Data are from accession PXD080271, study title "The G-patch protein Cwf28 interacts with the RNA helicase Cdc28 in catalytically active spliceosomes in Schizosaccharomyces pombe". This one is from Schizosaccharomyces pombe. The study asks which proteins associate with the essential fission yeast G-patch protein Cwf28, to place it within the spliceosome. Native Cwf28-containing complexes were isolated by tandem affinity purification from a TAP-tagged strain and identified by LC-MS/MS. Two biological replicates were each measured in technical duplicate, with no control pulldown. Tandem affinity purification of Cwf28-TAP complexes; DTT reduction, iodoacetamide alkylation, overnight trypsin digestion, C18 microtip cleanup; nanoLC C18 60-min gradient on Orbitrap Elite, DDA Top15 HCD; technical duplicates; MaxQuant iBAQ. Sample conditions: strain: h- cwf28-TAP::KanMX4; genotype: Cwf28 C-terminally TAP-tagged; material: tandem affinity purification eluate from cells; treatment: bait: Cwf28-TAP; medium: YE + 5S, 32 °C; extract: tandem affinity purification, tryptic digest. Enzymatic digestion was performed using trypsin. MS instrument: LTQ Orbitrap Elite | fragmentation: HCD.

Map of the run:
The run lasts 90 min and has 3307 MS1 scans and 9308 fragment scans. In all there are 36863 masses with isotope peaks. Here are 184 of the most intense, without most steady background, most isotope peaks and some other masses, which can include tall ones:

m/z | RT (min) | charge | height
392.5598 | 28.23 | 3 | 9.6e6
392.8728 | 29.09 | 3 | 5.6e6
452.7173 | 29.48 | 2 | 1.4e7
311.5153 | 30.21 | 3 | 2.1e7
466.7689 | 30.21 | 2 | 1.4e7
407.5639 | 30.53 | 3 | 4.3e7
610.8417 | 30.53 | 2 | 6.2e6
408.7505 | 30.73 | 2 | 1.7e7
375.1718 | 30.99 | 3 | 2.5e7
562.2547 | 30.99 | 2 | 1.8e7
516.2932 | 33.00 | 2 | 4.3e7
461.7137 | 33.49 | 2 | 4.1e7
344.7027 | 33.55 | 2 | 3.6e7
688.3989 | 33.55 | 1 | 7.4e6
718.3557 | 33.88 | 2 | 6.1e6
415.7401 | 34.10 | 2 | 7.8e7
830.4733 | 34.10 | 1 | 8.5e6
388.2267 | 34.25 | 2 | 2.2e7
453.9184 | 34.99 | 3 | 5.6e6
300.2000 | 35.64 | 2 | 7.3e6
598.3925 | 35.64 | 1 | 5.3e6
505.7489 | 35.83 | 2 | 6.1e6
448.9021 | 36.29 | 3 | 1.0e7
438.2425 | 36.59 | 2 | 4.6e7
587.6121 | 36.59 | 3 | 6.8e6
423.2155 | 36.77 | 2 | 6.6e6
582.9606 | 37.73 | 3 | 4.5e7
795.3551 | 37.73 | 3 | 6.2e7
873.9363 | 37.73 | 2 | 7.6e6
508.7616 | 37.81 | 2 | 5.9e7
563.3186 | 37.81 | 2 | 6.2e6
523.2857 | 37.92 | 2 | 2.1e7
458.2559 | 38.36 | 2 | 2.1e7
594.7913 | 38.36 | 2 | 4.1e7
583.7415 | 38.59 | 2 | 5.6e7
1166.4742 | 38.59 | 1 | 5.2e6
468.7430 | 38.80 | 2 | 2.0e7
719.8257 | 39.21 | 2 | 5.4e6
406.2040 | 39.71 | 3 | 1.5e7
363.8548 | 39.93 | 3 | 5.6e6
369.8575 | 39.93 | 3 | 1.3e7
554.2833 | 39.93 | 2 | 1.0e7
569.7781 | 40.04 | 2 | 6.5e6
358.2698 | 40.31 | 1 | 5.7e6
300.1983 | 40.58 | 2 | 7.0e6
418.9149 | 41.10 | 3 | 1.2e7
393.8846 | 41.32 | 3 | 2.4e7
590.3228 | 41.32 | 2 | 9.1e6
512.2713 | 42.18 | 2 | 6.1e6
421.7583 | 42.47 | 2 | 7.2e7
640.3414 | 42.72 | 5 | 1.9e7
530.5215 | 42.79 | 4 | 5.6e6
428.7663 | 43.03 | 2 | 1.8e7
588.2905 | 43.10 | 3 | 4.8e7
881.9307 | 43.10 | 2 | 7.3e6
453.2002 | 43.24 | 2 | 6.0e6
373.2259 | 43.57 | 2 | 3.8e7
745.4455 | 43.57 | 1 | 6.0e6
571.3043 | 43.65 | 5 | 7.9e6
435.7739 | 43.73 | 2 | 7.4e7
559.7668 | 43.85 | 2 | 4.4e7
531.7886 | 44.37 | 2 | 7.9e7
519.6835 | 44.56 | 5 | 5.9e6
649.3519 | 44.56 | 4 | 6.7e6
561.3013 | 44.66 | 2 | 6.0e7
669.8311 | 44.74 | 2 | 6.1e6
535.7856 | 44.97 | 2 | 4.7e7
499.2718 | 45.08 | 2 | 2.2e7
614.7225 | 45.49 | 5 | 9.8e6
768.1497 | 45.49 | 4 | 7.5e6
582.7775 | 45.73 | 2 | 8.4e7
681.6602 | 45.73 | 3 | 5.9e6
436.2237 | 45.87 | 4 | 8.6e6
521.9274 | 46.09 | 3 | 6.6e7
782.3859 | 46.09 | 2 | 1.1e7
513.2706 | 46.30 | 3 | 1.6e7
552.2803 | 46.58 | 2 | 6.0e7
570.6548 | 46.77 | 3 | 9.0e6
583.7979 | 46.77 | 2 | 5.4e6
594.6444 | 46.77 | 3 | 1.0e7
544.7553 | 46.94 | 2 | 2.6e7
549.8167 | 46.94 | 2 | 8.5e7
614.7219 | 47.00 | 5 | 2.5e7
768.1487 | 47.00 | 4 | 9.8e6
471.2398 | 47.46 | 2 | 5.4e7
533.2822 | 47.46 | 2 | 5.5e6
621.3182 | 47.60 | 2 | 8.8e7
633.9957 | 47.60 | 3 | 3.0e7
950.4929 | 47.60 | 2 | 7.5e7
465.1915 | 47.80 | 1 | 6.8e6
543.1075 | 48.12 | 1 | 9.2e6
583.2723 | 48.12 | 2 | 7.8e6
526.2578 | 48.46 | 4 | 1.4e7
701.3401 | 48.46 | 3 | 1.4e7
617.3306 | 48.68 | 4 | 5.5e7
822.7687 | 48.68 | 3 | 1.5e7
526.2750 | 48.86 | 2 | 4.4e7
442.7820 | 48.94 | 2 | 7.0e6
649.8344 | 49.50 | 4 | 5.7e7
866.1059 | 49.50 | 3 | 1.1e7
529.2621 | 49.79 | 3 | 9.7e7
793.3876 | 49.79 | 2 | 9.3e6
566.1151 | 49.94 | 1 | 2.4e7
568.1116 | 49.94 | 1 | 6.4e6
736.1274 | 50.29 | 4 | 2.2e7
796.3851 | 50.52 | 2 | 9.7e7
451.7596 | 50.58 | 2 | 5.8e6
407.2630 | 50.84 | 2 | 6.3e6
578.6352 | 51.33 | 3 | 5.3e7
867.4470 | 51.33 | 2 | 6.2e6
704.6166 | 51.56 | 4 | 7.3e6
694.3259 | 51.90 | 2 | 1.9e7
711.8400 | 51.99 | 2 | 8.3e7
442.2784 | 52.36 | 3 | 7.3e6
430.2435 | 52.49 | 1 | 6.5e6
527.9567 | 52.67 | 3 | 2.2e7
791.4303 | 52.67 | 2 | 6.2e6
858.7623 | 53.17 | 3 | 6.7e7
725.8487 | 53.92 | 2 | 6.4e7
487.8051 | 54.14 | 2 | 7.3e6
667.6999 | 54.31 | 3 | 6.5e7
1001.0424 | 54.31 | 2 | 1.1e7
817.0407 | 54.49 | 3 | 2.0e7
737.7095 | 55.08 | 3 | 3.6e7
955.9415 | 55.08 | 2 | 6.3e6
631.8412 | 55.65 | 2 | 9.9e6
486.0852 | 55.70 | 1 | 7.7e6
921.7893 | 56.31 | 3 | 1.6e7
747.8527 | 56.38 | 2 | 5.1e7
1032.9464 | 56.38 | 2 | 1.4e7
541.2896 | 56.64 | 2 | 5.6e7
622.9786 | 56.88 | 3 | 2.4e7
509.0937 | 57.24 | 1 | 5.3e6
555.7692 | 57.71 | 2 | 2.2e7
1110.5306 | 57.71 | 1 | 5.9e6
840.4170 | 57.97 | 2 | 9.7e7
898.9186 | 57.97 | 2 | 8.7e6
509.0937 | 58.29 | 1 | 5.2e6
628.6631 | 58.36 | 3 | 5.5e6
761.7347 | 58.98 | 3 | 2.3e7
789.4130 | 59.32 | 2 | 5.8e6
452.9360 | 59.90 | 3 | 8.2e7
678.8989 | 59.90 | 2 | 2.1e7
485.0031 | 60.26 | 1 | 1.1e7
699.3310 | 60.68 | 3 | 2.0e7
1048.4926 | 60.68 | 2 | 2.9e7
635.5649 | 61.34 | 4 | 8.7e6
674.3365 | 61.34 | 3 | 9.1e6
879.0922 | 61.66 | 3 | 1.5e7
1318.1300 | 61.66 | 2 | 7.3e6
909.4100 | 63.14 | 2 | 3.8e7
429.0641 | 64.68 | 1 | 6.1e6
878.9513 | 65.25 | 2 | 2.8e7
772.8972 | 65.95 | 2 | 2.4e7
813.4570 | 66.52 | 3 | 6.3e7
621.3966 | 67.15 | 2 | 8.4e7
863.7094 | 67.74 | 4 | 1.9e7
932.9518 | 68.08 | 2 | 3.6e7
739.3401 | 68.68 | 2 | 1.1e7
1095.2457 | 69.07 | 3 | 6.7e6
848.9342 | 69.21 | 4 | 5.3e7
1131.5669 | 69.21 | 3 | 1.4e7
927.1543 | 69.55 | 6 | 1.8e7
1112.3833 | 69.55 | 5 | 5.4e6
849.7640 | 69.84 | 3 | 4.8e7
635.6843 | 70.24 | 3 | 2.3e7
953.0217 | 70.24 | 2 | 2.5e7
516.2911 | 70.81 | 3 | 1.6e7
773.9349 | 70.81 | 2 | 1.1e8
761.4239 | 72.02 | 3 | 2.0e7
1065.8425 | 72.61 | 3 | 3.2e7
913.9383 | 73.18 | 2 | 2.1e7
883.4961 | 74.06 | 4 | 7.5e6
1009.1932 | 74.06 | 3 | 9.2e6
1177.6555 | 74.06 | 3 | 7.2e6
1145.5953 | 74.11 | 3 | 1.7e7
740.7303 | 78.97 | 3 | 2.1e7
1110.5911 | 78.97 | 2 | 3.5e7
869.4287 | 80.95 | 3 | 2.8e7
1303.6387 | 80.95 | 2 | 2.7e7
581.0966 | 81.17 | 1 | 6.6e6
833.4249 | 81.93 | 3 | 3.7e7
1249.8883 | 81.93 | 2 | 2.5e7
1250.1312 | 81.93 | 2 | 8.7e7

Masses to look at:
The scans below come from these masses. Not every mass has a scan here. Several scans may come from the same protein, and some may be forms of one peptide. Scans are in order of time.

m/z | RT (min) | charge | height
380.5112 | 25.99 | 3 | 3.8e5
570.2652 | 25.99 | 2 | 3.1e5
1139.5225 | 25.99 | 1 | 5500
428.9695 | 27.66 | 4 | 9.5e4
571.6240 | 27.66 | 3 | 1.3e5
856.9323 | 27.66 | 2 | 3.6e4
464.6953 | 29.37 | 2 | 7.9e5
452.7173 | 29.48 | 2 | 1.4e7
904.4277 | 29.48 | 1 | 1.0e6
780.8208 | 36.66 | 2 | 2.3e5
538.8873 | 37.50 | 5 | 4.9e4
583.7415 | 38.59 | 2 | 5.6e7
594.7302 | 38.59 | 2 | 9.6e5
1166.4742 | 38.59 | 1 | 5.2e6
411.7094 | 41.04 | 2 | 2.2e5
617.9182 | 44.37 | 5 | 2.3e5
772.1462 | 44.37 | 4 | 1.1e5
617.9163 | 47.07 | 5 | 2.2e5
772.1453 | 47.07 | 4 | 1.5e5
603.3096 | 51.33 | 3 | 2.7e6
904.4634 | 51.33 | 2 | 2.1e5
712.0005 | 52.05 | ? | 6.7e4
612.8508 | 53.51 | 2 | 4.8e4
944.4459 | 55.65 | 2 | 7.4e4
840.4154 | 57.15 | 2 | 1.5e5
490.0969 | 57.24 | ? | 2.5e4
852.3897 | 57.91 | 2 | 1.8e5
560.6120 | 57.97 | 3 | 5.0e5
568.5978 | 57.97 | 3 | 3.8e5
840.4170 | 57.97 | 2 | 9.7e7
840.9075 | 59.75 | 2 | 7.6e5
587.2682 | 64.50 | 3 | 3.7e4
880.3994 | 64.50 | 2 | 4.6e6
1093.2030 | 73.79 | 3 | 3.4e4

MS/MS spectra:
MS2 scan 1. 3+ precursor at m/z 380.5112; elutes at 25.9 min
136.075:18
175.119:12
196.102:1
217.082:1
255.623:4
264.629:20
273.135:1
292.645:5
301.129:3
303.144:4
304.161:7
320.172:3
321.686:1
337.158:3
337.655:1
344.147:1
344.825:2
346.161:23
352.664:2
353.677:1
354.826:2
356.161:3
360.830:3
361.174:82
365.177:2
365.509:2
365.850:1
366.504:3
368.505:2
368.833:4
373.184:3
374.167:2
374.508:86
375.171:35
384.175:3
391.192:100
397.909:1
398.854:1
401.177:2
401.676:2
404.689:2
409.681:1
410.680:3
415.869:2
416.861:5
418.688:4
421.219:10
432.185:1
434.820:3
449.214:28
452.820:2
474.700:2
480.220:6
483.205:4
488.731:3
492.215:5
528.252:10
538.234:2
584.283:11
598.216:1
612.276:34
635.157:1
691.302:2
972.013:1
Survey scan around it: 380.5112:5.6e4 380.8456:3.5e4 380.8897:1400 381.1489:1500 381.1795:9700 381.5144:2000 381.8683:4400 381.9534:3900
Best hit: YREYHSER (confidence 99%)
Protein: Pre-mRNA-splicing factor cwf28 (cwf28, O43031)
Peak labels: immonium Y (136.075) | y_1 (175.119) | y_3++ (196.102) | SE internal (217.082) | y_4-H2O++ (255.623) | y_4++ (264.629) | YH-CO internal (273.135) | YH internal (301.129) | b_2-NH3 (303.144) | y_2 (304.161) | b_2 (320.172) | y_5-H2O++ (337.158) | y_5++ (346.161) | y_3-H2O (373.184) | y_3-NH3 (374.167) | p-H2O+++ (374.508) | b_5++ (375.171) | y_3 (391.192) | y_6-H2O++ (401.676) | b_6-H2O++ (409.681) | y_6++ (410.680) | b_6++ (418.688) | a_3 (421.219) | b_3-NH3 (432.185) | b_3 (449.214) | y_7-NH3++ (480.220) | b_7++ (483.205) | y_7++ (488.731) | y_4 (528.252) | a_4 (584.283) | b_4 (612.276)

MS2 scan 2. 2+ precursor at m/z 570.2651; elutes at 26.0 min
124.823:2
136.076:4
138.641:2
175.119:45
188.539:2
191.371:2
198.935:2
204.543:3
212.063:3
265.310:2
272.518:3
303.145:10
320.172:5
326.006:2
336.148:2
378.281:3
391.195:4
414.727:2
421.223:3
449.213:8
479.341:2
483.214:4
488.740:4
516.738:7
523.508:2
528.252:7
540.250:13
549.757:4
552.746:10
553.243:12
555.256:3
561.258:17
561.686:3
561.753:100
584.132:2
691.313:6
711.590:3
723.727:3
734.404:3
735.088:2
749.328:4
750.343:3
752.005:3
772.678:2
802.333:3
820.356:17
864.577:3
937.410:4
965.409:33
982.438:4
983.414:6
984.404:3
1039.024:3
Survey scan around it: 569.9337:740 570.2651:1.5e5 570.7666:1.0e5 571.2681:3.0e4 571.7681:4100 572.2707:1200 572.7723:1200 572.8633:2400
The same neutral mass as scan 1, at another charge and at about the same time. Recurring here: scan 1's b_2, b_3, b_7++, y_1, y_3, y_4 and y_7++.
Best hit: YREYHSER (confidence 99%)
Protein: Pre-mRNA-splicing factor cwf28 (cwf28, O43031)
Peak labels: immonium Y (136.076) | y_1 (175.119) | b_2-NH3 (303.145) | b_2 (320.172) | y_3 (391.195) | a_3 (421.223) | b_3 (449.213) | b_7++ (483.214) | y_7++ (488.740) | y_4 (528.252) | p-H2O++ (561.258) | p-NH3++ (561.753) | y_5 (691.313) | b_5 (749.328) | y_6 (820.356) | a_7 (937.410) | b_7 (965.409)

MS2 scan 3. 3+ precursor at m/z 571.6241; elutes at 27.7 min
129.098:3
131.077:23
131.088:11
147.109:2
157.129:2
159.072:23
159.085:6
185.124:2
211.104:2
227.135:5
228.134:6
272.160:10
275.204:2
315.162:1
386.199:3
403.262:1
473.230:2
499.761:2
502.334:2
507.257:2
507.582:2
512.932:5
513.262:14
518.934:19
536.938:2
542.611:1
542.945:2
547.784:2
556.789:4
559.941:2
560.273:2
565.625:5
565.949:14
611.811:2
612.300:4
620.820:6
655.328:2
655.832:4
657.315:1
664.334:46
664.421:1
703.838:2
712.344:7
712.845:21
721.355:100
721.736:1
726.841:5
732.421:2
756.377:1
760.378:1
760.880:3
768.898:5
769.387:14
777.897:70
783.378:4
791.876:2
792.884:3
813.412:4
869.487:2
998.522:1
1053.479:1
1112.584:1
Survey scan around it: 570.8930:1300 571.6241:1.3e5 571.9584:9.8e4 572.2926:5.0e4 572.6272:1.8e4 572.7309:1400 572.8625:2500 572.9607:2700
Best hit: SALNSQNEHTEVQKK (confidence 99%)
Protein: Pre-mRNA-splicing factor cwf28 (cwf28, O43031)
Peak labels: LN internal (228.134) | b_3 (272.160) | y_2 (275.204) | b_4 (386.199) | y_3 (403.262) | b_5 (473.230) | y_8++ (499.761) | y_4 (502.334) | y_13+++ (518.934) | y_14+++ (542.611) | y_14+++ isotope (542.945) | y_9-H2O++ (547.784) | y_9++ (556.789) | p-H2O+++ (565.625) | p-NH3+++ (565.949) | y_10-H2O++ (611.811) | y_10-NH3++ (612.300) | y_10++ (620.820) | y_11-H2O++ (655.328) | y_11-NH3++ (655.832) | y_11++ (664.334) | y_12-H2O++ (712.344) | y_12-NH3++ (712.845) | y_12++ (721.355) | y_6 (732.421) | y_13-H2O++ (768.898) | y_13-NH3++ (769.387) | y_13++ (777.897) | y_14++ (813.412) | y_7 (869.487) | y_8 (998.522) | y_9 (1112.584)

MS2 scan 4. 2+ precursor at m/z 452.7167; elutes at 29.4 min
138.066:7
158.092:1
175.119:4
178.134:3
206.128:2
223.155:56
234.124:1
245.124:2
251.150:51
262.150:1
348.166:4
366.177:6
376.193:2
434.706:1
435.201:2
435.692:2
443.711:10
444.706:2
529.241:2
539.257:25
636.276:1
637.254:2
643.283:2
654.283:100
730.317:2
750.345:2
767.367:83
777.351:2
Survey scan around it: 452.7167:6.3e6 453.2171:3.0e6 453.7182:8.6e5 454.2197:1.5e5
Best hit: HLDYNSR (confidence 99%)
Protein: Pre-mRNA-splicing factor cwf28 (cwf28, O43031)
Peak labels: y_1-NH3 (158.092) | y_1 (175.119) | a_2 (223.155) | y_2-NH3 (245.124) | b_2 (251.150) | y_2 (262.150) | b_3-H2O (348.166) | b_3 (366.177) | y_3 (376.193) | p-H2O++ (443.711) | b_4 (529.241) | y_4 (539.257) | y_5-H2O (636.276) | y_5-NH3 (637.254) | b_5 (643.283) | y_5 (654.283) | b_6 (730.317) | y_6-NH3 (750.345) | y_6 (767.367)

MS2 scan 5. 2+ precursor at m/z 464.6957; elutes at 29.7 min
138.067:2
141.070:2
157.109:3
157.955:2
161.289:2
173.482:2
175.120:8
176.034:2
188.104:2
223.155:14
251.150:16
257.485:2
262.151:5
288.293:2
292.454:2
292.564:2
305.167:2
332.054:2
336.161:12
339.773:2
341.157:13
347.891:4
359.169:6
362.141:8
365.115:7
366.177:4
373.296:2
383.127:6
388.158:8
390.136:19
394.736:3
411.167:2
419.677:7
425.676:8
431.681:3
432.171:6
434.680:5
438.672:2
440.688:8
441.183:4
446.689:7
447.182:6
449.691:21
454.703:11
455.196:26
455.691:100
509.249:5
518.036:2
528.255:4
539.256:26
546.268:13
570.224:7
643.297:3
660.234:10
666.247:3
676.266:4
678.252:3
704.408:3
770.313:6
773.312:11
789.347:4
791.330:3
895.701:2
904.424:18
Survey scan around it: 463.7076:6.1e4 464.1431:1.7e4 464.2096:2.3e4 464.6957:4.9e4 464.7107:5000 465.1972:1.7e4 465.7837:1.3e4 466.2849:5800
Against scan 4, this peptide measures about 23.96 Da heavier. Shared peaks include that scan's b_2, y_1, y_2 and y_4. Moved by the same mass: that scan's b_3 to 390.136, y_5 to 678.252, y_6 to 791.330.
Best hit: HLDYNSR + an aluminium ion in place of three protons (+23.958 Da) (site open) (confidence 90%)
Protein: Pre-mRNA-splicing factor cwf28 (cwf28, O43031)
Peak labels: y_1-H2O (157.109) | y_1 (175.120) | a_2 (223.155) | b_2 (251.150) | y_2 (262.151) | y_3-NH3 (359.169) | a_3 (362.141) | b_3 (390.136) | p-H2O++ (455.691) | y_4 (539.256) | y_5-H2O (660.234) | y_5 (678.252) | y_6-H2O (773.312) | y_6 (791.330)

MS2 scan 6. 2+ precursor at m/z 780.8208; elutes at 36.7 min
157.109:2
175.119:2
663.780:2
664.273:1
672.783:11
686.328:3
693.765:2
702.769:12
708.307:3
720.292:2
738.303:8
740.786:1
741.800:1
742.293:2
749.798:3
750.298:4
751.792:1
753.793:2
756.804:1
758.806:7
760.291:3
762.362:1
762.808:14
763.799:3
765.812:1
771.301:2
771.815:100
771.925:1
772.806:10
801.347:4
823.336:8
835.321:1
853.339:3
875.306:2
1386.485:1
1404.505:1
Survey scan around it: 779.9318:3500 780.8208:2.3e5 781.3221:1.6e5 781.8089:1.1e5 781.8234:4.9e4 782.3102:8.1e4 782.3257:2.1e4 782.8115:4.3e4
Best hit: TDRYSDDYYQGR, carrying a sodium ion in place of a proton (+21.982 Da) at an undetermined site (confidence 40%)
Protein: Pre-mRNA-splicing factor cwf28 (cwf28, O43031), if the peptide is right
Peak labels: y_1-H2O (157.109) | y_1 (175.119) | y_10-H2O++ (663.780) | y_10-NH3++ (664.273) | y_10++ (672.783) | y_5 (686.328) | b_11++ (693.765) | b_6-H2O (720.292) | b_6 (738.303) | p-H2O++ (771.815) | y_6 (823.336) | b_7 (875.306)

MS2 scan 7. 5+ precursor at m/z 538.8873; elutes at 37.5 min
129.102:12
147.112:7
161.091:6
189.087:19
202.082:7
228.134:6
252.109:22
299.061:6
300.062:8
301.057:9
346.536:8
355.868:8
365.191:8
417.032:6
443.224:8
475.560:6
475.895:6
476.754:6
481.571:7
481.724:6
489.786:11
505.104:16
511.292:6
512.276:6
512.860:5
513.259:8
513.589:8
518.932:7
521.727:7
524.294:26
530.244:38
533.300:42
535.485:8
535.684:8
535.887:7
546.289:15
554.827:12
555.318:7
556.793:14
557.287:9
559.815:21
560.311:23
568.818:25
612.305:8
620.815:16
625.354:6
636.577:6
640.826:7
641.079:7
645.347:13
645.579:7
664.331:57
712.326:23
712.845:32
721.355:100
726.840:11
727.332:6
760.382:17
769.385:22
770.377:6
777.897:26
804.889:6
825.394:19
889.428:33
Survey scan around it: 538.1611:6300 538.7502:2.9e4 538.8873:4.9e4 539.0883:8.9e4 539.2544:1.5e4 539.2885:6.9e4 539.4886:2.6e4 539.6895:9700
Against scan 3, this peptide measures about 977.55 Da heavier. Recurring here: that scan's y_9++, y_10++, y_11++, y_12++, y_13++ and y_13+++.
Best hit: LPVKPLESNSALNSQNEHTEVQKK (confidence 90%)
Protein: Pre-mRNA-splicing factor cwf28 (cwf28, O43031)
Peak labels: y_1-H2O (129.102) | y_1 (147.112) | SN internal (202.082) | LN internal (228.134) | y_11+++ (443.224) | b_9++ (489.786) | y_13+++ (518.932) | b_10-H2O++ (524.294) | b_10++ (533.300) | p-NH3^5 (535.485) | p-NH3^5 isotope (535.684) | p-NH3^5 2nd isotope (535.887) | y_9++ (556.793) | b_11-H2O++ (559.815) | b_11-NH3++ (560.311) | b_11++ (568.818) | y_10-NH3++ (612.305) | y_10++ (620.815) | b_12++ (625.354) | y_11++ (664.331) | y_12-NH3++ (712.845) | y_12++ (721.355) | y_13-NH3++ (769.385) | y_13++ (777.897)

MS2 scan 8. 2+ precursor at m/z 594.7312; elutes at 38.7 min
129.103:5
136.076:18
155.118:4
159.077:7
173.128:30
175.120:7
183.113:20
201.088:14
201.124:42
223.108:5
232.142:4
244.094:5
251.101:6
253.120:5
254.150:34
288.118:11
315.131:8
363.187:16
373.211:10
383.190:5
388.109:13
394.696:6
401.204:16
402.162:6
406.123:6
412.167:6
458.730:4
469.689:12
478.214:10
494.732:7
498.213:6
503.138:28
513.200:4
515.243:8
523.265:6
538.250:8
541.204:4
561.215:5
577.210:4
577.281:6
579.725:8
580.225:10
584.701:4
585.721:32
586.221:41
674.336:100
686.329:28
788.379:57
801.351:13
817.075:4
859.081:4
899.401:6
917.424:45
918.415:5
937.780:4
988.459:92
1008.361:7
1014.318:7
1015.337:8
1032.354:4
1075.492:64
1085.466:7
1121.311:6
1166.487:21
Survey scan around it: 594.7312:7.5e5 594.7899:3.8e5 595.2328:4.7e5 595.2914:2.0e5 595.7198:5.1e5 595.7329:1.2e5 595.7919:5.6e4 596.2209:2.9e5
Best hit: YSDDYYQGR, carrying a sodium ion in place of a proton (+21.982 Da) at an undetermined site (confidence 90%)
Protein: Pre-mRNA-splicing factor cwf28 (cwf28, O43031)
Peak labels: immonium Y (136.076) | y_1 (175.120) | a_2 (223.108) | y_2 (232.142) | b_2 (251.101) | b_3 (388.109) | y_7++ (469.689) | b_4 (503.138) | y_8++ (513.200) | y_4 (523.265) | p-H2O++ (585.721) | p-NH3++ (586.221) | y_5 (686.329) | y_6 (801.351) | y_8-NH3 (1008.361)

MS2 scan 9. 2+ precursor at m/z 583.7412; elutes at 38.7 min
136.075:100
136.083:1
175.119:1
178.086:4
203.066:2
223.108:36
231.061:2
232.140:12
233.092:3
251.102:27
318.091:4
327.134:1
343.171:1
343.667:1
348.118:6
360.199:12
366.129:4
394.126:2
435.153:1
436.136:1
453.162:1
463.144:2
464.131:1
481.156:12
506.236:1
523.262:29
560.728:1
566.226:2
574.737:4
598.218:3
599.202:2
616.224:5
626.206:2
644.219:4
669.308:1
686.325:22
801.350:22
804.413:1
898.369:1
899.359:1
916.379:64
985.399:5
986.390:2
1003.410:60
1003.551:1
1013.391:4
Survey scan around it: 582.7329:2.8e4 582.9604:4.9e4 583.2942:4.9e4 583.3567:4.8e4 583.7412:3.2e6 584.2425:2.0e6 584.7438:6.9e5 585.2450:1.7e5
Compared with scan 8, this peptide measures about 21.98 Da lighter. Shared peaks include scan 8's b_2, y_1, y_2, y_4, y_5 and y_6. Moved by the same mass: scan 8's b_3 to 366.129, b_4 to 481.156.
Best hit: YSDDYYQGR (confidence 99%)
Protein: Pre-mRNA-splicing factor cwf28 (cwf28, O43031)
Peak labels: immonium Y (136.075) | y_1 (175.119) | SD internal (203.066) | a_2 (223.108) | DD internal (231.061) | y_2 (232.140) | b_2-H2O (233.092) | b_2 (251.102) | SDD internal (318.091) | YY internal (327.134) | y_3-NH3 (343.171) | y_5++ (343.667) | b_3-H2O (348.118) | y_3 (360.199) | b_3 (366.129) | DDY internal (394.126) | a_4 (453.162) | b_4-H2O (463.144) | b_4 (481.156) | y_4-NH3 (506.236) | y_4 (523.262) | p-H2O++ (574.737) | a_5 (616.224) | b_5-H2O (626.206) | b_5 (644.219) | y_5 (686.325) | y_6 (801.350) | y_7-H2O (898.369) | y_7-NH3 (899.359) | y_7 (916.379) | y_8-H2O (985.399) | y_8-NH3 (986.390) | y_8 (1003.410)

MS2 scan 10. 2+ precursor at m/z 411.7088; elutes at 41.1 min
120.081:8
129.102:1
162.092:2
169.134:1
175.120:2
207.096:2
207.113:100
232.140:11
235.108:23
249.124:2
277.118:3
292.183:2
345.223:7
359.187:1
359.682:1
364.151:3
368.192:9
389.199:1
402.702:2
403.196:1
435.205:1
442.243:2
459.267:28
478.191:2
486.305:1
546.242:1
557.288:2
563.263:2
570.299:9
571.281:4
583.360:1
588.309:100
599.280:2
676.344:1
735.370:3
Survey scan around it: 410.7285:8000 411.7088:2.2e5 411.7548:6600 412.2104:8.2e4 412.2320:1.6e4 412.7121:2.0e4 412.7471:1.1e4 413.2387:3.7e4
Best hit: SFENLGR (confidence 99%)
Protein: Uncharacterized protein C645.12c (SPCC645.12c, Q9Y7V1)
Peak labels: immonium F (120.081) | y_1 (175.120) | a_2 (207.113) | y_2 (232.140) | b_2 (235.108) | FE-CO internal (249.124) | FE internal (277.118) | y_3 (345.223) | y_6-H2O++ (359.187) | y_6-NH3++ (359.682) | b_3 (364.151) | y_6++ (368.192) | p-H2O++ (402.702) | p-NH3++ (403.196) | y_4-NH3 (442.243) | y_4 (459.267) | b_4 (478.191) | y_5-H2O (570.299) | y_5-NH3 (571.281) | y_5 (588.309) | y_6 (735.370)

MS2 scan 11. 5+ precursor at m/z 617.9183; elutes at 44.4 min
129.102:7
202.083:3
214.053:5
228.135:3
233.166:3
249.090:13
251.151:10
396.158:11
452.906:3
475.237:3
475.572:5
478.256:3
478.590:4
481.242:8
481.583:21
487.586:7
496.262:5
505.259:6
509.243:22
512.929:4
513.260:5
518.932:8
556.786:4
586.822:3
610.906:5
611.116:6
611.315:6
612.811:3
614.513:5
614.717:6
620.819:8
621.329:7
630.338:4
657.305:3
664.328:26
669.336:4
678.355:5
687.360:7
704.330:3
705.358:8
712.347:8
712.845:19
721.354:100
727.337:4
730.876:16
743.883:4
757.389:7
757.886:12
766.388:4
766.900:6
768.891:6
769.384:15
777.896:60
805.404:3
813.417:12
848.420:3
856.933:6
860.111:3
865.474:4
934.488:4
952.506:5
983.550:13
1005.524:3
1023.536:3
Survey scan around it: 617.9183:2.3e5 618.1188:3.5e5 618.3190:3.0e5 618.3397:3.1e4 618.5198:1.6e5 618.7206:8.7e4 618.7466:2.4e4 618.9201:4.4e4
Relative to scan 7, this peptide measures about 395.16 Da heavier. Recurring here: scan 7's y_9++, y_10++, y_11++, y_12++, y_13++ and y_13+++. Moved by the same mass, divided by the ion's charge: that scan's b_9++ to 687.360 (b_12++ here), b_10++ to 730.876 (b_13++ here), b_11++ to 766.388 (b_14++ here).
Best hit: TM[Oxidation]FLPVKPLESNSALNSQNEHTEVQKK (confidence 99%)
Protein: Pre-mRNA-splicing factor cwf28 (cwf28, O43031)
Peak labels: y_1-H2O (129.102) | SN internal (202.083) | LN internal (228.135) | b_2 (249.090) | b_3 (396.158) | y_12+++ (481.242) | b_4 (509.243) | y_13+++ (518.932) | y_9++ (556.786) | b_10++ (586.822) | p-NH3^5 (614.513) | p-NH3^5 isotope (614.717) | y_10++ (620.819) | b_11-H2O++ (621.329) | b_11++ (630.338) | y_11++ (664.328) | b_12-H2O++ (678.355) | b_12++ (687.360) | b_6 (705.358) | y_12-H2O++ (712.347) | y_12-NH3++ (712.845) | y_12++ (721.354) | b_13++ (730.876) | b_14-H2O++ (757.389) | b_14-NH3++ (757.886) | b_14++ (766.388) | y_13-H2O++ (768.891) | y_13-NH3++ (769.384) | y_13++ (777.896) | y_14++ (813.417) | y_15-NH3++ (848.420) | y_15++ (856.933)

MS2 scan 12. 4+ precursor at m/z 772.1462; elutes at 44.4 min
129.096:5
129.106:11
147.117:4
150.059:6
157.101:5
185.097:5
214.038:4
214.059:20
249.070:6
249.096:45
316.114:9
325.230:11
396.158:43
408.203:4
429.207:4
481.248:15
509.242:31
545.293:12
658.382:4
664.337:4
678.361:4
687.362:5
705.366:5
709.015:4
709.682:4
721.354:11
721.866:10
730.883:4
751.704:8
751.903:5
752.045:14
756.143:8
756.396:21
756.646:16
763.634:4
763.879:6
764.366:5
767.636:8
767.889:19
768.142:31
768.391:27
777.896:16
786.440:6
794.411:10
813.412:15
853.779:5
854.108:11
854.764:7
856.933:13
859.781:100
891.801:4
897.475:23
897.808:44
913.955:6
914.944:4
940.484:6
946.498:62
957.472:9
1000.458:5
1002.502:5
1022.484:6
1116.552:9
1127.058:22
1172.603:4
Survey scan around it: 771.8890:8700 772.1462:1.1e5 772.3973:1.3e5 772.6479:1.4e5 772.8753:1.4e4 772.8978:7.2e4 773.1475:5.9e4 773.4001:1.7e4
Same neutral mass as scan 11, in a different charge state and at about the same time. Recurring here: scan 11's b_6, b_12++, b_13++, y_11++, y_12++, y_13++, y_14++ and y_15++.
Best hit: TM[Oxidation]FLPVKPLESNSALNSQNEHTEVQKK (confidence 90%)
Protein: Pre-mRNA-splicing factor cwf28 (cwf28, O43031)
Peak labels: b_3 (396.158) | a_4 (481.248) | b_4 (509.242) | y_11++ (664.337) | b_12-H2O++ (678.361) | b_12++ (687.362) | b_6 (705.366) | y_12++ (721.354) | b_13-H2O++ (721.866) | b_13++ (730.883) | y_20+++ (751.704) | y_20+++ isotope (752.045) | p-CH4SO++++ (756.143) | p-CH4SO++++ isotope (756.396) | p-CH4SO++++ 2nd isotope (756.646) | p-H2O++++ (767.636) | p-NH3++++ (767.889) | p-NH3++++ isotope (768.142) | p-NH3++++ 2nd isotope (768.391) | y_13++ (777.896) | y_21+++ (794.411) | y_14++ (813.412) | y_15++ (856.933) | y_23+++ (859.781) | y_24+++ (897.475) | y_24+++ isotope (897.808) | y_16++ (913.955) | y_25+++ (946.498) | y_17++ (957.472) | y_20++ (1127.058)

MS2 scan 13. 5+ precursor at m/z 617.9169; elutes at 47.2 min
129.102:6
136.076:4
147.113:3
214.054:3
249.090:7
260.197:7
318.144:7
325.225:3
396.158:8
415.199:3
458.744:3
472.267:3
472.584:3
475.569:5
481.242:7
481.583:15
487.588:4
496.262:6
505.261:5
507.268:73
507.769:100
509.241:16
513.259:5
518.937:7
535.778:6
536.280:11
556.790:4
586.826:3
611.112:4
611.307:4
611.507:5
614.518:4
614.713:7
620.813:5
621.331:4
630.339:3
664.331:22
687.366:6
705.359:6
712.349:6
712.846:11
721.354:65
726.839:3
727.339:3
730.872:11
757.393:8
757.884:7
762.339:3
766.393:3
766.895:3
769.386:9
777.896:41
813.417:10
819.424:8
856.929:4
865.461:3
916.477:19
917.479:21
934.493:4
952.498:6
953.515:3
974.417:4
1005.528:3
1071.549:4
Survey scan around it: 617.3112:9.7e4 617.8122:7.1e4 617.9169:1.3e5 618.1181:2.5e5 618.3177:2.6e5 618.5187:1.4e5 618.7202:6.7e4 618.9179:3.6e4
Same precursor as scan 11, but 3 min later. Recurring here: that scan's y_10++, y_11++, y_12++, y_12+++, y_13++, y_13+++, y_14++ and y_15++.
Best hit: TM[Oxidation]FLPVKPLESNSALNSQNEHTEVQKK (confidence 99%)
Protein: Pre-mRNA-splicing factor cwf28 (cwf28, O43031)
Peak labels: y_1-H2O (129.102) | y_1 (147.113) | b_2 (249.090) | PVK internal (325.225) | b_3 (396.158) | y_12+++ (481.242) | b_4 (509.241) | y_13+++ (518.937) | y_9++ (556.790) | b_10++ (586.826) | p-NH3^5 (614.518) | p-NH3^5 isotope (614.713) | y_10++ (620.813) | b_11-H2O++ (621.331) | b_11++ (630.339) | y_11++ (664.331) | b_12++ (687.366) | b_6 (705.359) | y_12-H2O++ (712.349) | y_12-NH3++ (712.846) | y_12++ (721.354) | b_13++ (730.872) | b_14-H2O++ (757.393) | b_14-NH3++ (757.884) | b_14++ (766.393) | b_14++ isotope (766.895) | y_13-NH3++ (769.386) | y_13++ (777.896) | y_14++ (813.417) | y_15++ (856.929)

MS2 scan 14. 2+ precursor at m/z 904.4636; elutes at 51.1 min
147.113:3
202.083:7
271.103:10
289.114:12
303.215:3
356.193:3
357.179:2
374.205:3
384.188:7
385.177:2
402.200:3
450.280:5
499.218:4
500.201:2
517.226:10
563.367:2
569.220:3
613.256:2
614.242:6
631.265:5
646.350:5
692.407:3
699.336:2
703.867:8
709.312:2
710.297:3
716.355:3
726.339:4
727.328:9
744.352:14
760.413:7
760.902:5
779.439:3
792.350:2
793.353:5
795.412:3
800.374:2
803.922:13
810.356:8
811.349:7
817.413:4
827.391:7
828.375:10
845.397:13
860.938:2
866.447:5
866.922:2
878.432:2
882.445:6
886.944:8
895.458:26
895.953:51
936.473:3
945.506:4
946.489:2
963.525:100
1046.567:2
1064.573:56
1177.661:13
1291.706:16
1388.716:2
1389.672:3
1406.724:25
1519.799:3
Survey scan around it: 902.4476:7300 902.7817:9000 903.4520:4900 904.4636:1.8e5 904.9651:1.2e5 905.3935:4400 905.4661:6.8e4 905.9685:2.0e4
Best hit: SNSIDNLTPSSELFRK (confidence 99%)
Protein: Pre-mRNA-splicing factor cwf28 (cwf28, O43031)
Peak labels: y_1 (147.113) | b_2 (202.083) | b_3-H2O (271.103) | b_3 (289.114) | y_2 (303.215) | a_4 (374.205) | b_4-H2O (384.188) | b_4-NH3 (385.177) | b_4 (402.200) | y_3 (450.280) | b_5-H2O (499.218) | b_5-NH3 (500.201) | b_5 (517.226) | y_4 (563.367) | b_6-H2O (613.256) | b_6-NH3 (614.242) | b_6 (631.265) | y_11++ (646.350) | y_5 (692.407) | y_12++ (703.867) | a_7 (716.355) | b_7-H2O (726.339) | b_7-NH3 (727.328) | b_7 (744.352) | y_13++ (760.413) | y_6 (779.439) | y_14-NH3++ (795.412) | y_14++ (803.922) | b_8-H2O (827.391) | b_8-NH3 (828.375) | b_8 (845.397) | y_15++ (860.938) | p-H2O++ (895.458) | p-NH3++ (895.953) | y_8-H2O (945.506) | y_8-NH3 (946.489) | y_8 (963.525) | y_9-H2O (1046.567) | y_9 (1064.573) | y_10 (1177.661) | y_11 (1291.706) | y_12-H2O (1388.716) | y_12 (1406.724) | y_13 (1519.799)

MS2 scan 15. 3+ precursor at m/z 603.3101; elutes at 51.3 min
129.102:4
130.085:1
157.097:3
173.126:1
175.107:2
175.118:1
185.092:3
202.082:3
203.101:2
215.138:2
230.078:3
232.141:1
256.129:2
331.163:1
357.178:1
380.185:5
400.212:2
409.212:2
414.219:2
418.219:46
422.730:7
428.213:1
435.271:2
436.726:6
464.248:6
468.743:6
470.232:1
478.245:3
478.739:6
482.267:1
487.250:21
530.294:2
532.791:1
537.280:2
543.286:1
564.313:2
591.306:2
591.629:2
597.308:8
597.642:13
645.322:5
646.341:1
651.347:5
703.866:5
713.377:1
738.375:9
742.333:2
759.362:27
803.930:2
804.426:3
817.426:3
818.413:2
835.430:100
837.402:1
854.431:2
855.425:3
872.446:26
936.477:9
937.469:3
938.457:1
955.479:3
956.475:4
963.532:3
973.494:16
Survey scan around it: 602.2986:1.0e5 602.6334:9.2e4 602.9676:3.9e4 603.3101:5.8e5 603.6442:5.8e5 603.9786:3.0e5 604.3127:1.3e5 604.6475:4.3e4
Best hit: KSNSIDNLTPSSELFR (confidence 99%)
Protein: Pre-mRNA-splicing factor cwf28 (cwf28, O43031)
Peak labels: PS-CO internal (157.097) | y_1 (175.118) | PS internal (185.092) | SN internal (202.082) | LT internal (215.138) | DN internal (230.078) | b_7++ (380.185) | y_7-H2O++ (409.212) | y_7++ (418.219) | b_8-NH3++ (428.213) | y_3 (435.271) | b_8++ (436.726) | y_8++ (468.743) | b_9-H2O++ (478.245) | b_9-NH3++ (478.739) | b_9++ (487.250) | b_5 (530.294) | y_4 (564.313) | p-H2O+++ (597.308) | p-H2O+++ isotope (597.642) | b_6 (645.322) | y_5 (651.347) | y_6 (738.375) | b_7-NH3 (742.333) | b_7 (759.362) | y_7-H2O (817.426) | y_7 (835.430) | b_8-H2O (854.431) | b_8-NH3 (855.425) | b_8 (872.446) | y_8 (936.477) | b_9-H2O (955.479) | b_9-NH3 (956.475) | b_9 (973.494)

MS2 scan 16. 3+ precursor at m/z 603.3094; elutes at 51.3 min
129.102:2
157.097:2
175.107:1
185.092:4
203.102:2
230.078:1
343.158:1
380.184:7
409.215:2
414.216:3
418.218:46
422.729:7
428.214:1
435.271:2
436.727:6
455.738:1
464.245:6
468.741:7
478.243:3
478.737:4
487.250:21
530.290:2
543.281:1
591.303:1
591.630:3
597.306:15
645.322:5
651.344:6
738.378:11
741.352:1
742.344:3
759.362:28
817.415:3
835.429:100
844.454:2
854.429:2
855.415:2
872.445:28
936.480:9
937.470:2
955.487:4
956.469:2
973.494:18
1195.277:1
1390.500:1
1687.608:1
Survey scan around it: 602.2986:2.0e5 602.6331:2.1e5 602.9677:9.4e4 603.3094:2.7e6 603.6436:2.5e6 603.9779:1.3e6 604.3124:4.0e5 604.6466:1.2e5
Same precursor as scan 15 and at about the same time. The peaks in common include that scan's b_9++, y_3, y_5, y_6, y_7, y_7++, y_8 and y_8++.
Best hit: KSNSIDNLTPSSELFR (confidence 99%)
Protein: Pre-mRNA-splicing factor cwf28 (cwf28, O43031)
Peak labels: PS-CO internal (157.097) | PS internal (185.092) | DN internal (230.078) | IDN internal (343.158) | b_7++ (380.184) | y_7-H2O++ (409.215) | y_7++ (418.218) | b_8-NH3++ (428.214) | y_3 (435.271) | b_8++ (436.727) | y_8++ (468.741) | b_9-H2O++ (478.243) | b_9-NH3++ (478.737) | b_9++ (487.250) | b_5 (530.290) | p-H2O+++ (597.306) | b_6 (645.322) | y_5 (651.344) | y_6 (738.378) | b_7-H2O (741.352) | b_7 (759.362) | y_7 (835.429) | a_8 (844.454) | b_8-H2O (854.429) | b_8-NH3 (855.415) | b_8 (872.445) | y_8 (936.480) | b_9-H2O (955.487) | b_9-NH3 (956.469) | b_9 (973.494)

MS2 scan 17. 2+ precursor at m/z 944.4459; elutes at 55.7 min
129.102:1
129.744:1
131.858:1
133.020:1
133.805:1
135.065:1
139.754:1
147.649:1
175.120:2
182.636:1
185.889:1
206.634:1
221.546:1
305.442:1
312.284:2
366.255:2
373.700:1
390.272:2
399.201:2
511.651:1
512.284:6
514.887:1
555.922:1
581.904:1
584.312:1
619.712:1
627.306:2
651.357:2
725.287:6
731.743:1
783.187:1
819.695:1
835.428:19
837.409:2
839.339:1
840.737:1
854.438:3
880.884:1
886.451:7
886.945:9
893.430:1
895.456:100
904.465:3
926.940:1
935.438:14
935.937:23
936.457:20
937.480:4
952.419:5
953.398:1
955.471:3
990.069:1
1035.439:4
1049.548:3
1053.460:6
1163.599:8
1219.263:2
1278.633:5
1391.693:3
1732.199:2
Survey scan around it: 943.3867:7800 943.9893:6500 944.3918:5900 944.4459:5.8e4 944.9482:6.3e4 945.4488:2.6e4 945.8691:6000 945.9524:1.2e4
Relative to scan 15, the neutral mass is about 79.97 Da heavier. The peaks in common include that scan's y_1, y_5 and y_7. Shifted by that mass: that scan's b_6 to 725.287, b_7 to 839.339, b_8 to 952.419, b_9 to 1053.460.
Best hit: KS[Phospho]NSIDNLTPSSELFR (confidence 50%) / KSNS[Phospho]IDNLTPSSELFR (confidence 45%)
Positional isomers that this scan does not fully resolve.
Protein: Pre-mRNA-splicing factor cwf28 (cwf28, O43031)
Peak labels, taking the likeliest candidate: y_1 (175.120) | b_4-H3PO4 (399.201) | b_5-H3PO4 (512.284) | b_6-H3PO4 (627.306) | y_5 (651.357) | b_6 (725.287) | y_7 (835.428) | b_7 (839.339) | b_8-H3PO4 (854.438) | p-H3PO4++ (895.456) | p-H2O++ (935.438) | p-NH3++ (935.937) | b_8 (952.419) | b_9-H3PO4 (955.471) | b_9-H2O (1035.439) | y_9 (1049.548) | b_9 (1053.460) | y_10 (1163.599) | y_11 (1278.633) | y_12 (1391.693)

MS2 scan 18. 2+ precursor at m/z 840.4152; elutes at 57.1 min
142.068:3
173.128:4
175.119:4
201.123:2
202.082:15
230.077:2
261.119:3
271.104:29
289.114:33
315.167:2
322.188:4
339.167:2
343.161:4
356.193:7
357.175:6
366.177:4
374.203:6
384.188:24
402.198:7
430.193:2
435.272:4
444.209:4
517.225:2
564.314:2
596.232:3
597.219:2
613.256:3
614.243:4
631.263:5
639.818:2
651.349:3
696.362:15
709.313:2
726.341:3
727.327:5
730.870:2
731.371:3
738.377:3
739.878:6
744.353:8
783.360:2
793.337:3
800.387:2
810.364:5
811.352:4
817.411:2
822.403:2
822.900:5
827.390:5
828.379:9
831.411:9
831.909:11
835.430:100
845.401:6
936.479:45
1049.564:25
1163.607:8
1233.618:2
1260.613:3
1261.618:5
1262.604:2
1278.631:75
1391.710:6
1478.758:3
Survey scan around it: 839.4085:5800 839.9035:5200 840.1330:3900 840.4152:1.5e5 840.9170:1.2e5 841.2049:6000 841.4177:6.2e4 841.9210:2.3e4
Compared with scan 16, the neutral mass is about 128.09 Da lighter. Recurring here: scan 16's y_3, y_5, y_6, y_7 and y_8. Shifted by that mass: scan 16's b_5 to 402.198 (b_4 here), b_6 to 517.225 (b_5 here), b_7 to 631.263 (b_6 here), b_8 to 744.353 (b_7 here), b_9 to 845.401 (b_8 here).
Best hit: SNSIDNLTPSSELFR (confidence 99%)
Protein: Pre-mRNA-splicing factor cwf28 (cwf28, O43031)
Peak labels: SI-CO internal (173.128) | y_1 (175.119) | SI internal (201.123) | b_2 (202.082) | DN internal (230.077) | a_3 (261.119) | b_3-H2O (271.104) | b_3 (289.114) | NSI internal (315.167) | y_2 (322.188) | IDN internal (343.161) | a_4 (374.203) | b_4-H2O (384.188) | b_4 (402.198) | NSID internal (430.193) | y_3 (435.272) | DNLT internal (444.209) | b_5 (517.225) | y_4 (564.314) | b_6-H2O (613.256) | b_6-NH3 (614.243) | b_6 (631.263) | y_11++ (639.818) | y_5 (651.349) | y_12++ (696.362) | b_7-H2O (726.341) | b_7-NH3 (727.327) | y_13-H2O++ (730.870) | y_13-NH3++ (731.371) | y_6 (738.377) | y_13++ (739.878) | b_7 (744.353) | a_8 (817.411) | b_8-H2O (827.390) | b_8-NH3 (828.379) | p-H2O++ (831.411) | p-NH3++ (831.909) | y_7 (835.430) | b_8 (845.401) | y_8 (936.479) | y_9 (1049.564) | y_10 (1163.607) | y_11-H2O (1260.613) | y_11 (1278.631) | y_12 (1391.710) | y_13 (1478.758)

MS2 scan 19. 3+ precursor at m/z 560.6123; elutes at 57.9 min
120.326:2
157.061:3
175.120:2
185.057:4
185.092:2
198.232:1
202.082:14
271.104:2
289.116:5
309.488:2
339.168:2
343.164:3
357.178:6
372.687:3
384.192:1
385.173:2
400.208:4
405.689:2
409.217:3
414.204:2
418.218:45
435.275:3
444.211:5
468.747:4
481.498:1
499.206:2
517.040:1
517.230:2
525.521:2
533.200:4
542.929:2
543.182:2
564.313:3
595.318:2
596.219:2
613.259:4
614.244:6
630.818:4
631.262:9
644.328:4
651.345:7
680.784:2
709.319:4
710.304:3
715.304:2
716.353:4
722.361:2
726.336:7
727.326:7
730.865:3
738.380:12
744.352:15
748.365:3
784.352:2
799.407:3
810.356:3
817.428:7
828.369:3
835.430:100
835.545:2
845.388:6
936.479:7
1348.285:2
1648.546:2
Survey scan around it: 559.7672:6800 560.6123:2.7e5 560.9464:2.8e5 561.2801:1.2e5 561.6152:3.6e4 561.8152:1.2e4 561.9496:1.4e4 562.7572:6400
Same neutral mass as scan 18, at another charge. The peaks in common include scan 18's b_8, y_1, y_3, y_4, y_5, y_6, y_7 and y_8.
Best hit: SNSIDNLTPSSELFR (confidence 99%)
Protein: Pre-mRNA-splicing factor cwf28 (cwf28, O43031)
Peak labels: y_1 (175.120) | b_2-NH3 (185.057) | PS internal (185.092) | b_2 (202.082) | b_3-H2O (271.104) | b_3 (289.116) | IDN internal (343.164) | b_4-H2O (384.192) | b_4-NH3 (385.173) | y_7-H2O++ (409.217) | y_7++ (418.218) | y_3 (435.275) | DNLT internal (444.211) | y_8++ (468.747) | b_5-H2O (499.206) | b_5 (517.230) | y_4 (564.313) | b_6-H2O (613.259) | b_6-NH3 (614.244) | y_11-H2O++ (630.818) | b_6 (631.262) | y_5 (651.345) | a_7 (716.353) | b_7-H2O (726.336) | b_7-NH3 (727.326) | y_13-H2O++ (730.865) | y_6 (738.380) | b_7 (744.352) | y_7-H2O (817.428) | b_8-NH3 (828.369) | y_7 (835.430) | b_8 (845.388) | y_8 (936.479)

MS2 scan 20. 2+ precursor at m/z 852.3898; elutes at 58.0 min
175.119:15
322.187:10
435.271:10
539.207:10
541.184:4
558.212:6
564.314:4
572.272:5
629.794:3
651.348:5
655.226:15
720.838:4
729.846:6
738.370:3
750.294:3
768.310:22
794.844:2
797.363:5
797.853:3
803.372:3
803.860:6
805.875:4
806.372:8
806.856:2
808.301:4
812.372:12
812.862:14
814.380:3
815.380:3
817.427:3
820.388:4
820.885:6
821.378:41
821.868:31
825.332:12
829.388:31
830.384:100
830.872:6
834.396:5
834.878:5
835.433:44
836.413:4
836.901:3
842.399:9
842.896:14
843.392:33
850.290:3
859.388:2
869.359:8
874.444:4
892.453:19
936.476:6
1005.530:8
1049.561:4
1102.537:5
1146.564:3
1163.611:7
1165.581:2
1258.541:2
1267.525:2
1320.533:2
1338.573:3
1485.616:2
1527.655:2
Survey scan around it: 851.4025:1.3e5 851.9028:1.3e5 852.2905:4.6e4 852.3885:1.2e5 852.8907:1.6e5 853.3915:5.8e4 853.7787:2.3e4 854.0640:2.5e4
Relative to scan 18, this peptide measures about 23.95 Da heavier. Shared peaks include that scan's y_2, y_3, y_4, y_5, y_7, y_8, y_9 and y_10. Shifted by that mass: that scan's b_5 to 541.184, b_6 to 655.226, b_7 to 768.310, b_8 to 869.359.
Best hit: SNSIDNLTPSSELFR with an aluminium ion in place of three protons (+23.958 Da); the site is not settled (confidence 90%)
Protein: Pre-mRNA-splicing factor cwf28 (cwf28, O43031)
Peak labels: y_1 (175.119) | y_2 (322.187) | y_3 (435.271) | b_5 (541.184) | y_4 (564.314) | y_5 (651.348) | b_6 (655.226) | b_7-H2O (750.294) | b_7 (768.310) | y_7-H2O (817.427) | y_7 (835.433) | p-H2O++ (843.392) | b_8 (869.359) | y_8 (936.476) | y_9 (1049.561) | y_10 (1163.611)

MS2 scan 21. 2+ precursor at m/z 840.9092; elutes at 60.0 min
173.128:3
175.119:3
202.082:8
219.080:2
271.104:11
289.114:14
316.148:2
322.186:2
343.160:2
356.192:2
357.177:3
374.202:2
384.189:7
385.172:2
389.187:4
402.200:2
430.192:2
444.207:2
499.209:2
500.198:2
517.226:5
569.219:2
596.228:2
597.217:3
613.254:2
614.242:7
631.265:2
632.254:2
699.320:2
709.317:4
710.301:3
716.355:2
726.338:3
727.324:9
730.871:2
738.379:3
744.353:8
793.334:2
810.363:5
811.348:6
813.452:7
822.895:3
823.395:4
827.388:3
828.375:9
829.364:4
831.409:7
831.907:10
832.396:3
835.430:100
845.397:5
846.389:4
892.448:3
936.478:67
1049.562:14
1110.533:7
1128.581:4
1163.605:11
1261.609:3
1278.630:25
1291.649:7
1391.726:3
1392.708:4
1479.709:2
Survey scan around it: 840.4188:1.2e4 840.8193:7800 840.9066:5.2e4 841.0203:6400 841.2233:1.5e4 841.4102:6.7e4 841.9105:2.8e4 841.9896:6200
Best hit: SNSIDNLTPSSELFR selected as M+1 (confidence 90%)
Protein: Pre-mRNA-splicing factor cwf28 (cwf28, O43031)
Peak labels: y_1 (175.119) | b_2 (202.082) | b_3-H2O (271.104) | b_3 (289.114) | SID internal (316.148) | y_2 (322.186) | IDN internal (343.160) | a_4 (374.202) | b_4-H2O (384.189) | b_4-NH3 (385.172) | b_4 (402.200) | NSID internal (430.192) | DNLT internal (444.207) | b_5-H2O (499.209) | b_5-NH3 (500.198) | b_5 (517.226) | b_6-H2O (613.254) | b_6-NH3 (614.242) | b_6 (631.265) | a_7 (716.355) | b_7-H2O (726.338) | b_7-NH3 (727.324) | y_13-H2O++ (730.871) | y_6 (738.379) | b_7 (744.353) | b_8-H2O (827.388) | b_8-NH3 (828.375) | p-H2O++ (831.409) | p-NH3++ (831.907) | y_7 (835.430) | b_8 (845.397) | y_8 (936.478) | y_9 (1049.562) | y_10 (1163.605) | y_11-NH3 (1261.609) | y_11 (1278.630) | y_12 (1391.726)

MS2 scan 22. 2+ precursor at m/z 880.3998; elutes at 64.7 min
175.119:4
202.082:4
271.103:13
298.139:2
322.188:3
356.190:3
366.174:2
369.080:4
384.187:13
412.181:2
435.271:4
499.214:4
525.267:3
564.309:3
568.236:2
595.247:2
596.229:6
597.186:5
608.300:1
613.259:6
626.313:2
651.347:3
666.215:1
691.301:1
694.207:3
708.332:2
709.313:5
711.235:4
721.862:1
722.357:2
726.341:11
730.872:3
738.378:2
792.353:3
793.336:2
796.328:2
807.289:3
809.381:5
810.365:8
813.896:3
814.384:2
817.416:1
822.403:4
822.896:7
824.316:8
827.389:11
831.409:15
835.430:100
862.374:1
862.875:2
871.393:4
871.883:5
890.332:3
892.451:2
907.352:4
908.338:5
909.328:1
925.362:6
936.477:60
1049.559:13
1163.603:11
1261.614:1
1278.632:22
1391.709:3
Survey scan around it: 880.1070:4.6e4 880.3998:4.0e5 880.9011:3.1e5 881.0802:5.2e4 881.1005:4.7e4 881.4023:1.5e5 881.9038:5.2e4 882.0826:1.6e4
Relative to scan 18, the neutral mass is about 79.97 Da heavier. Recurring here: that scan's y_5, y_6, y_7, y_8, y_9, y_10, y_11 and y_12. Moved by the same mass: scan 18's b_3 to 369.080, b_5 to 597.186, b_6 to 711.235, b_7 to 824.316, b_8 to 925.362.
Best hit: SNS[Phospho]IDNLTPSSELFR (confidence 95%)
Protein: Pre-mRNA-splicing factor cwf28 (cwf28, O43031)
Peak labels: y_1 (175.119) | b_2 (202.082) | b_3-H3PO4 (271.103) | y_2 (322.188) | b_3 (369.080) | b_4-H3PO4 (384.187) | y_3 (435.271) | b_5-H3PO4 (499.214) | y_4 (564.309) | b_5 (597.186) | b_6-H3PO4 (613.259) | y_5 (651.347) | b_6-NH3 (694.207) | b_6 (711.235) | b_7-H3PO4 (726.341) | y_13-H3PO4++ (730.872) | y_6 (738.378) | a_7 (796.328) | b_7-NH3 (807.289) | y_7-H2O (817.416) | b_7 (824.316) | b_8-H3PO4 (827.389) | p-H3PO4++ (831.409) | y_7 (835.430) | p-H2O++ (871.393) | p-NH3++ (871.883) | b_8-H2O (907.352) | b_8-NH3 (908.338) | b_8 (925.362) | y_8 (936.477) | y_9 (1049.559) | y_10 (1163.603) | y_11-NH3 (1261.614) | y_11 (1278.632) | y_12 (1391.709)

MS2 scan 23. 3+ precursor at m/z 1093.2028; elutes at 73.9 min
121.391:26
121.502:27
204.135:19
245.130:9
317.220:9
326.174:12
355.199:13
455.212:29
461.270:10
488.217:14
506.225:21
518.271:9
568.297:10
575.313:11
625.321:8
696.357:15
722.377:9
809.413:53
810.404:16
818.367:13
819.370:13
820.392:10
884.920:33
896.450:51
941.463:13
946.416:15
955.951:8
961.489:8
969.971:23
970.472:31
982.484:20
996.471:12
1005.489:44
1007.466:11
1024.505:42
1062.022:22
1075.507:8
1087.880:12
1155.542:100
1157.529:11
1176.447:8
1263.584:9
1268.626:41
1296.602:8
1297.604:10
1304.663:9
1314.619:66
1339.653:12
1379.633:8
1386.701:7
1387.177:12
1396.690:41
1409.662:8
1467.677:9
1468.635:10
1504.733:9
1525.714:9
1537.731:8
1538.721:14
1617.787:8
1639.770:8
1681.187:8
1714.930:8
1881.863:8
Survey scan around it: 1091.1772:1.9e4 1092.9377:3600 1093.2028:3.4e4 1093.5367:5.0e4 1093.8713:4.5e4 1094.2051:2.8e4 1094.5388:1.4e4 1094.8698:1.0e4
Best hit: EFGATPEKPEEVPLDELGAIMQSSFNGSLGK (confidence 99%)
Protein: Fatty acid synthase subunit alpha (fas2, Q10289)
Peak labels: y_2 (204.135) | IM internal (245.130) | y_3 (317.220) | PEK internal (355.199) | PEEV internal (455.212) | y_5 (461.270) | b_5-H2O (488.217) | b_5 (506.225) | PLDEL internal (568.297) | y_6 (575.313) | PLDELG internal (625.321) | y_7 (722.377) | y_8 (809.413) | b_15++ (820.392) | b_16++ (884.920) | y_9 (896.450) | b_17++ (941.463) | b_18++ (969.971) | b_18++ isotope (970.472) | y_19++ (982.484) | b_19-H2O++ (996.471) | b_19++ (1005.489) | y_10-NH3 (1007.466) | y_10 (1024.505) | b_20++ (1062.022) | y_11 (1155.542) | y_12 (1268.626) | b_12-H2O (1296.602) | b_12-NH3 (1297.604) | b_12 (1314.619) | y_13 (1339.653) | y_26++ (1386.701) | y_14 (1396.690) | b_29++ (1537.731) | b_15 (1639.770)

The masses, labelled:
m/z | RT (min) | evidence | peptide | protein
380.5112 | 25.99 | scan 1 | YREYHSER | cwf28
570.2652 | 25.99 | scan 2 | YREYHSER | cwf28
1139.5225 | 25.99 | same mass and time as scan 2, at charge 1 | YREYHSER | cwf28
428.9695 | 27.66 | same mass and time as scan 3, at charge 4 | SALNSQNEHTEVQKK | cwf28
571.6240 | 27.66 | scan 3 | SALNSQNEHTEVQKK | cwf28
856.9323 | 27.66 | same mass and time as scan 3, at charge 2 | SALNSQNEHTEVQKK | cwf28
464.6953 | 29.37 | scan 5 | HLDYNSR with an aluminium ion in place of three protons (+23.958 Da) (unlocalised) | cwf28
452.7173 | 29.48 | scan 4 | HLDYNSR | cwf28
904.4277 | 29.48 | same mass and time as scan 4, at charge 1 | HLDYNSR | cwf28
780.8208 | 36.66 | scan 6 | TDRYSDDYYQGR, carrying a sodium ion in place of a proton (+21.982 Da) at an undetermined site (only a guess) | cwf28, if the peptide is right
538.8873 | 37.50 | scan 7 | LPVKPLESNSALNSQNEHTEVQKK | cwf28
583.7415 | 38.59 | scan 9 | YSDDYYQGR | cwf28
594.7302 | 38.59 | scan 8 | YSDDYYQGR with a sodium ion in place of a proton (+21.982 Da); the site is not settled | cwf28
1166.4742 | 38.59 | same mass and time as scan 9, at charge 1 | YSDDYYQGR | cwf28
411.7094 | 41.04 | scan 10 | SFENLGR | SPCC645.12c
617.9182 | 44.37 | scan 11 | TM[Oxidation]FLPVKPLESNSALNSQNEHTEVQKK | cwf28
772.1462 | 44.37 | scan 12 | TM[Oxidation]FLPVKPLESNSALNSQNEHTEVQKK | cwf28
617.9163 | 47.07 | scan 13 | TM[Oxidation]FLPVKPLESNSALNSQNEHTEVQKK | cwf28
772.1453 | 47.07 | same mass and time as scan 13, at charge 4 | TM[Oxidation]FLPVKPLESNSALNSQNEHTEVQKK | cwf28
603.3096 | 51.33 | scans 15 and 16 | KSNSIDNLTPSSELFR | cwf28
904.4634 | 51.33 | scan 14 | SNSIDNLTPSSELFRK | cwf28
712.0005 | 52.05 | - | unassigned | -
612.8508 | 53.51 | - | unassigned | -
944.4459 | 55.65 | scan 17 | KS[Phospho]NSIDNLTPSSELFR (site uncertain) | cwf28
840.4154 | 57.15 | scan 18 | SNSIDNLTPSSELFR | cwf28
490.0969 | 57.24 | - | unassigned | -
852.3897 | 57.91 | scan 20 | SNSIDNLTPSSELFR with an aluminium ion in place of three protons (+23.958 Da); the site is not settled | cwf28
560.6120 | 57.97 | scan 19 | SNSIDNLTPSSELFR | cwf28
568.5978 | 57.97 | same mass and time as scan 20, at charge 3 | SNSIDNLTPSSELFR with an aluminium ion in place of three protons (+23.958 Da); the site is not settled | cwf28
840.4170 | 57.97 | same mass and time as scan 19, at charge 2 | SNSIDNLTPSSELFR | cwf28
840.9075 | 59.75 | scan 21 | SNSIDNLTPSSELFR selected as M+1 | cwf28
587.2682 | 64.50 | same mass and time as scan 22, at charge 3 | SNS[Phospho]IDNLTPSSELFR | cwf28
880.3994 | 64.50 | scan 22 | SNS[Phospho]IDNLTPSSELFR | cwf28
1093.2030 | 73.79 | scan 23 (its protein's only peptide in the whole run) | EFGATPEKPEEVPLDELGAIMQSSFNGSLGK | fas2 (rests on one peptide)

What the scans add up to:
- Scans 1, 2, 3, 4, 5, 7, 8, 9, 11, 12, 13, 14, 15, 16, 17, 18, 19, 20, 21 and 22: 9 peptides of Pre-mRNA-splicing factor cwf28 (cwf28, O43031). These scans cover residues 248-290, 307-313, 327-334 and 343-351 of its 381 residues. Scan 6 may belong here too.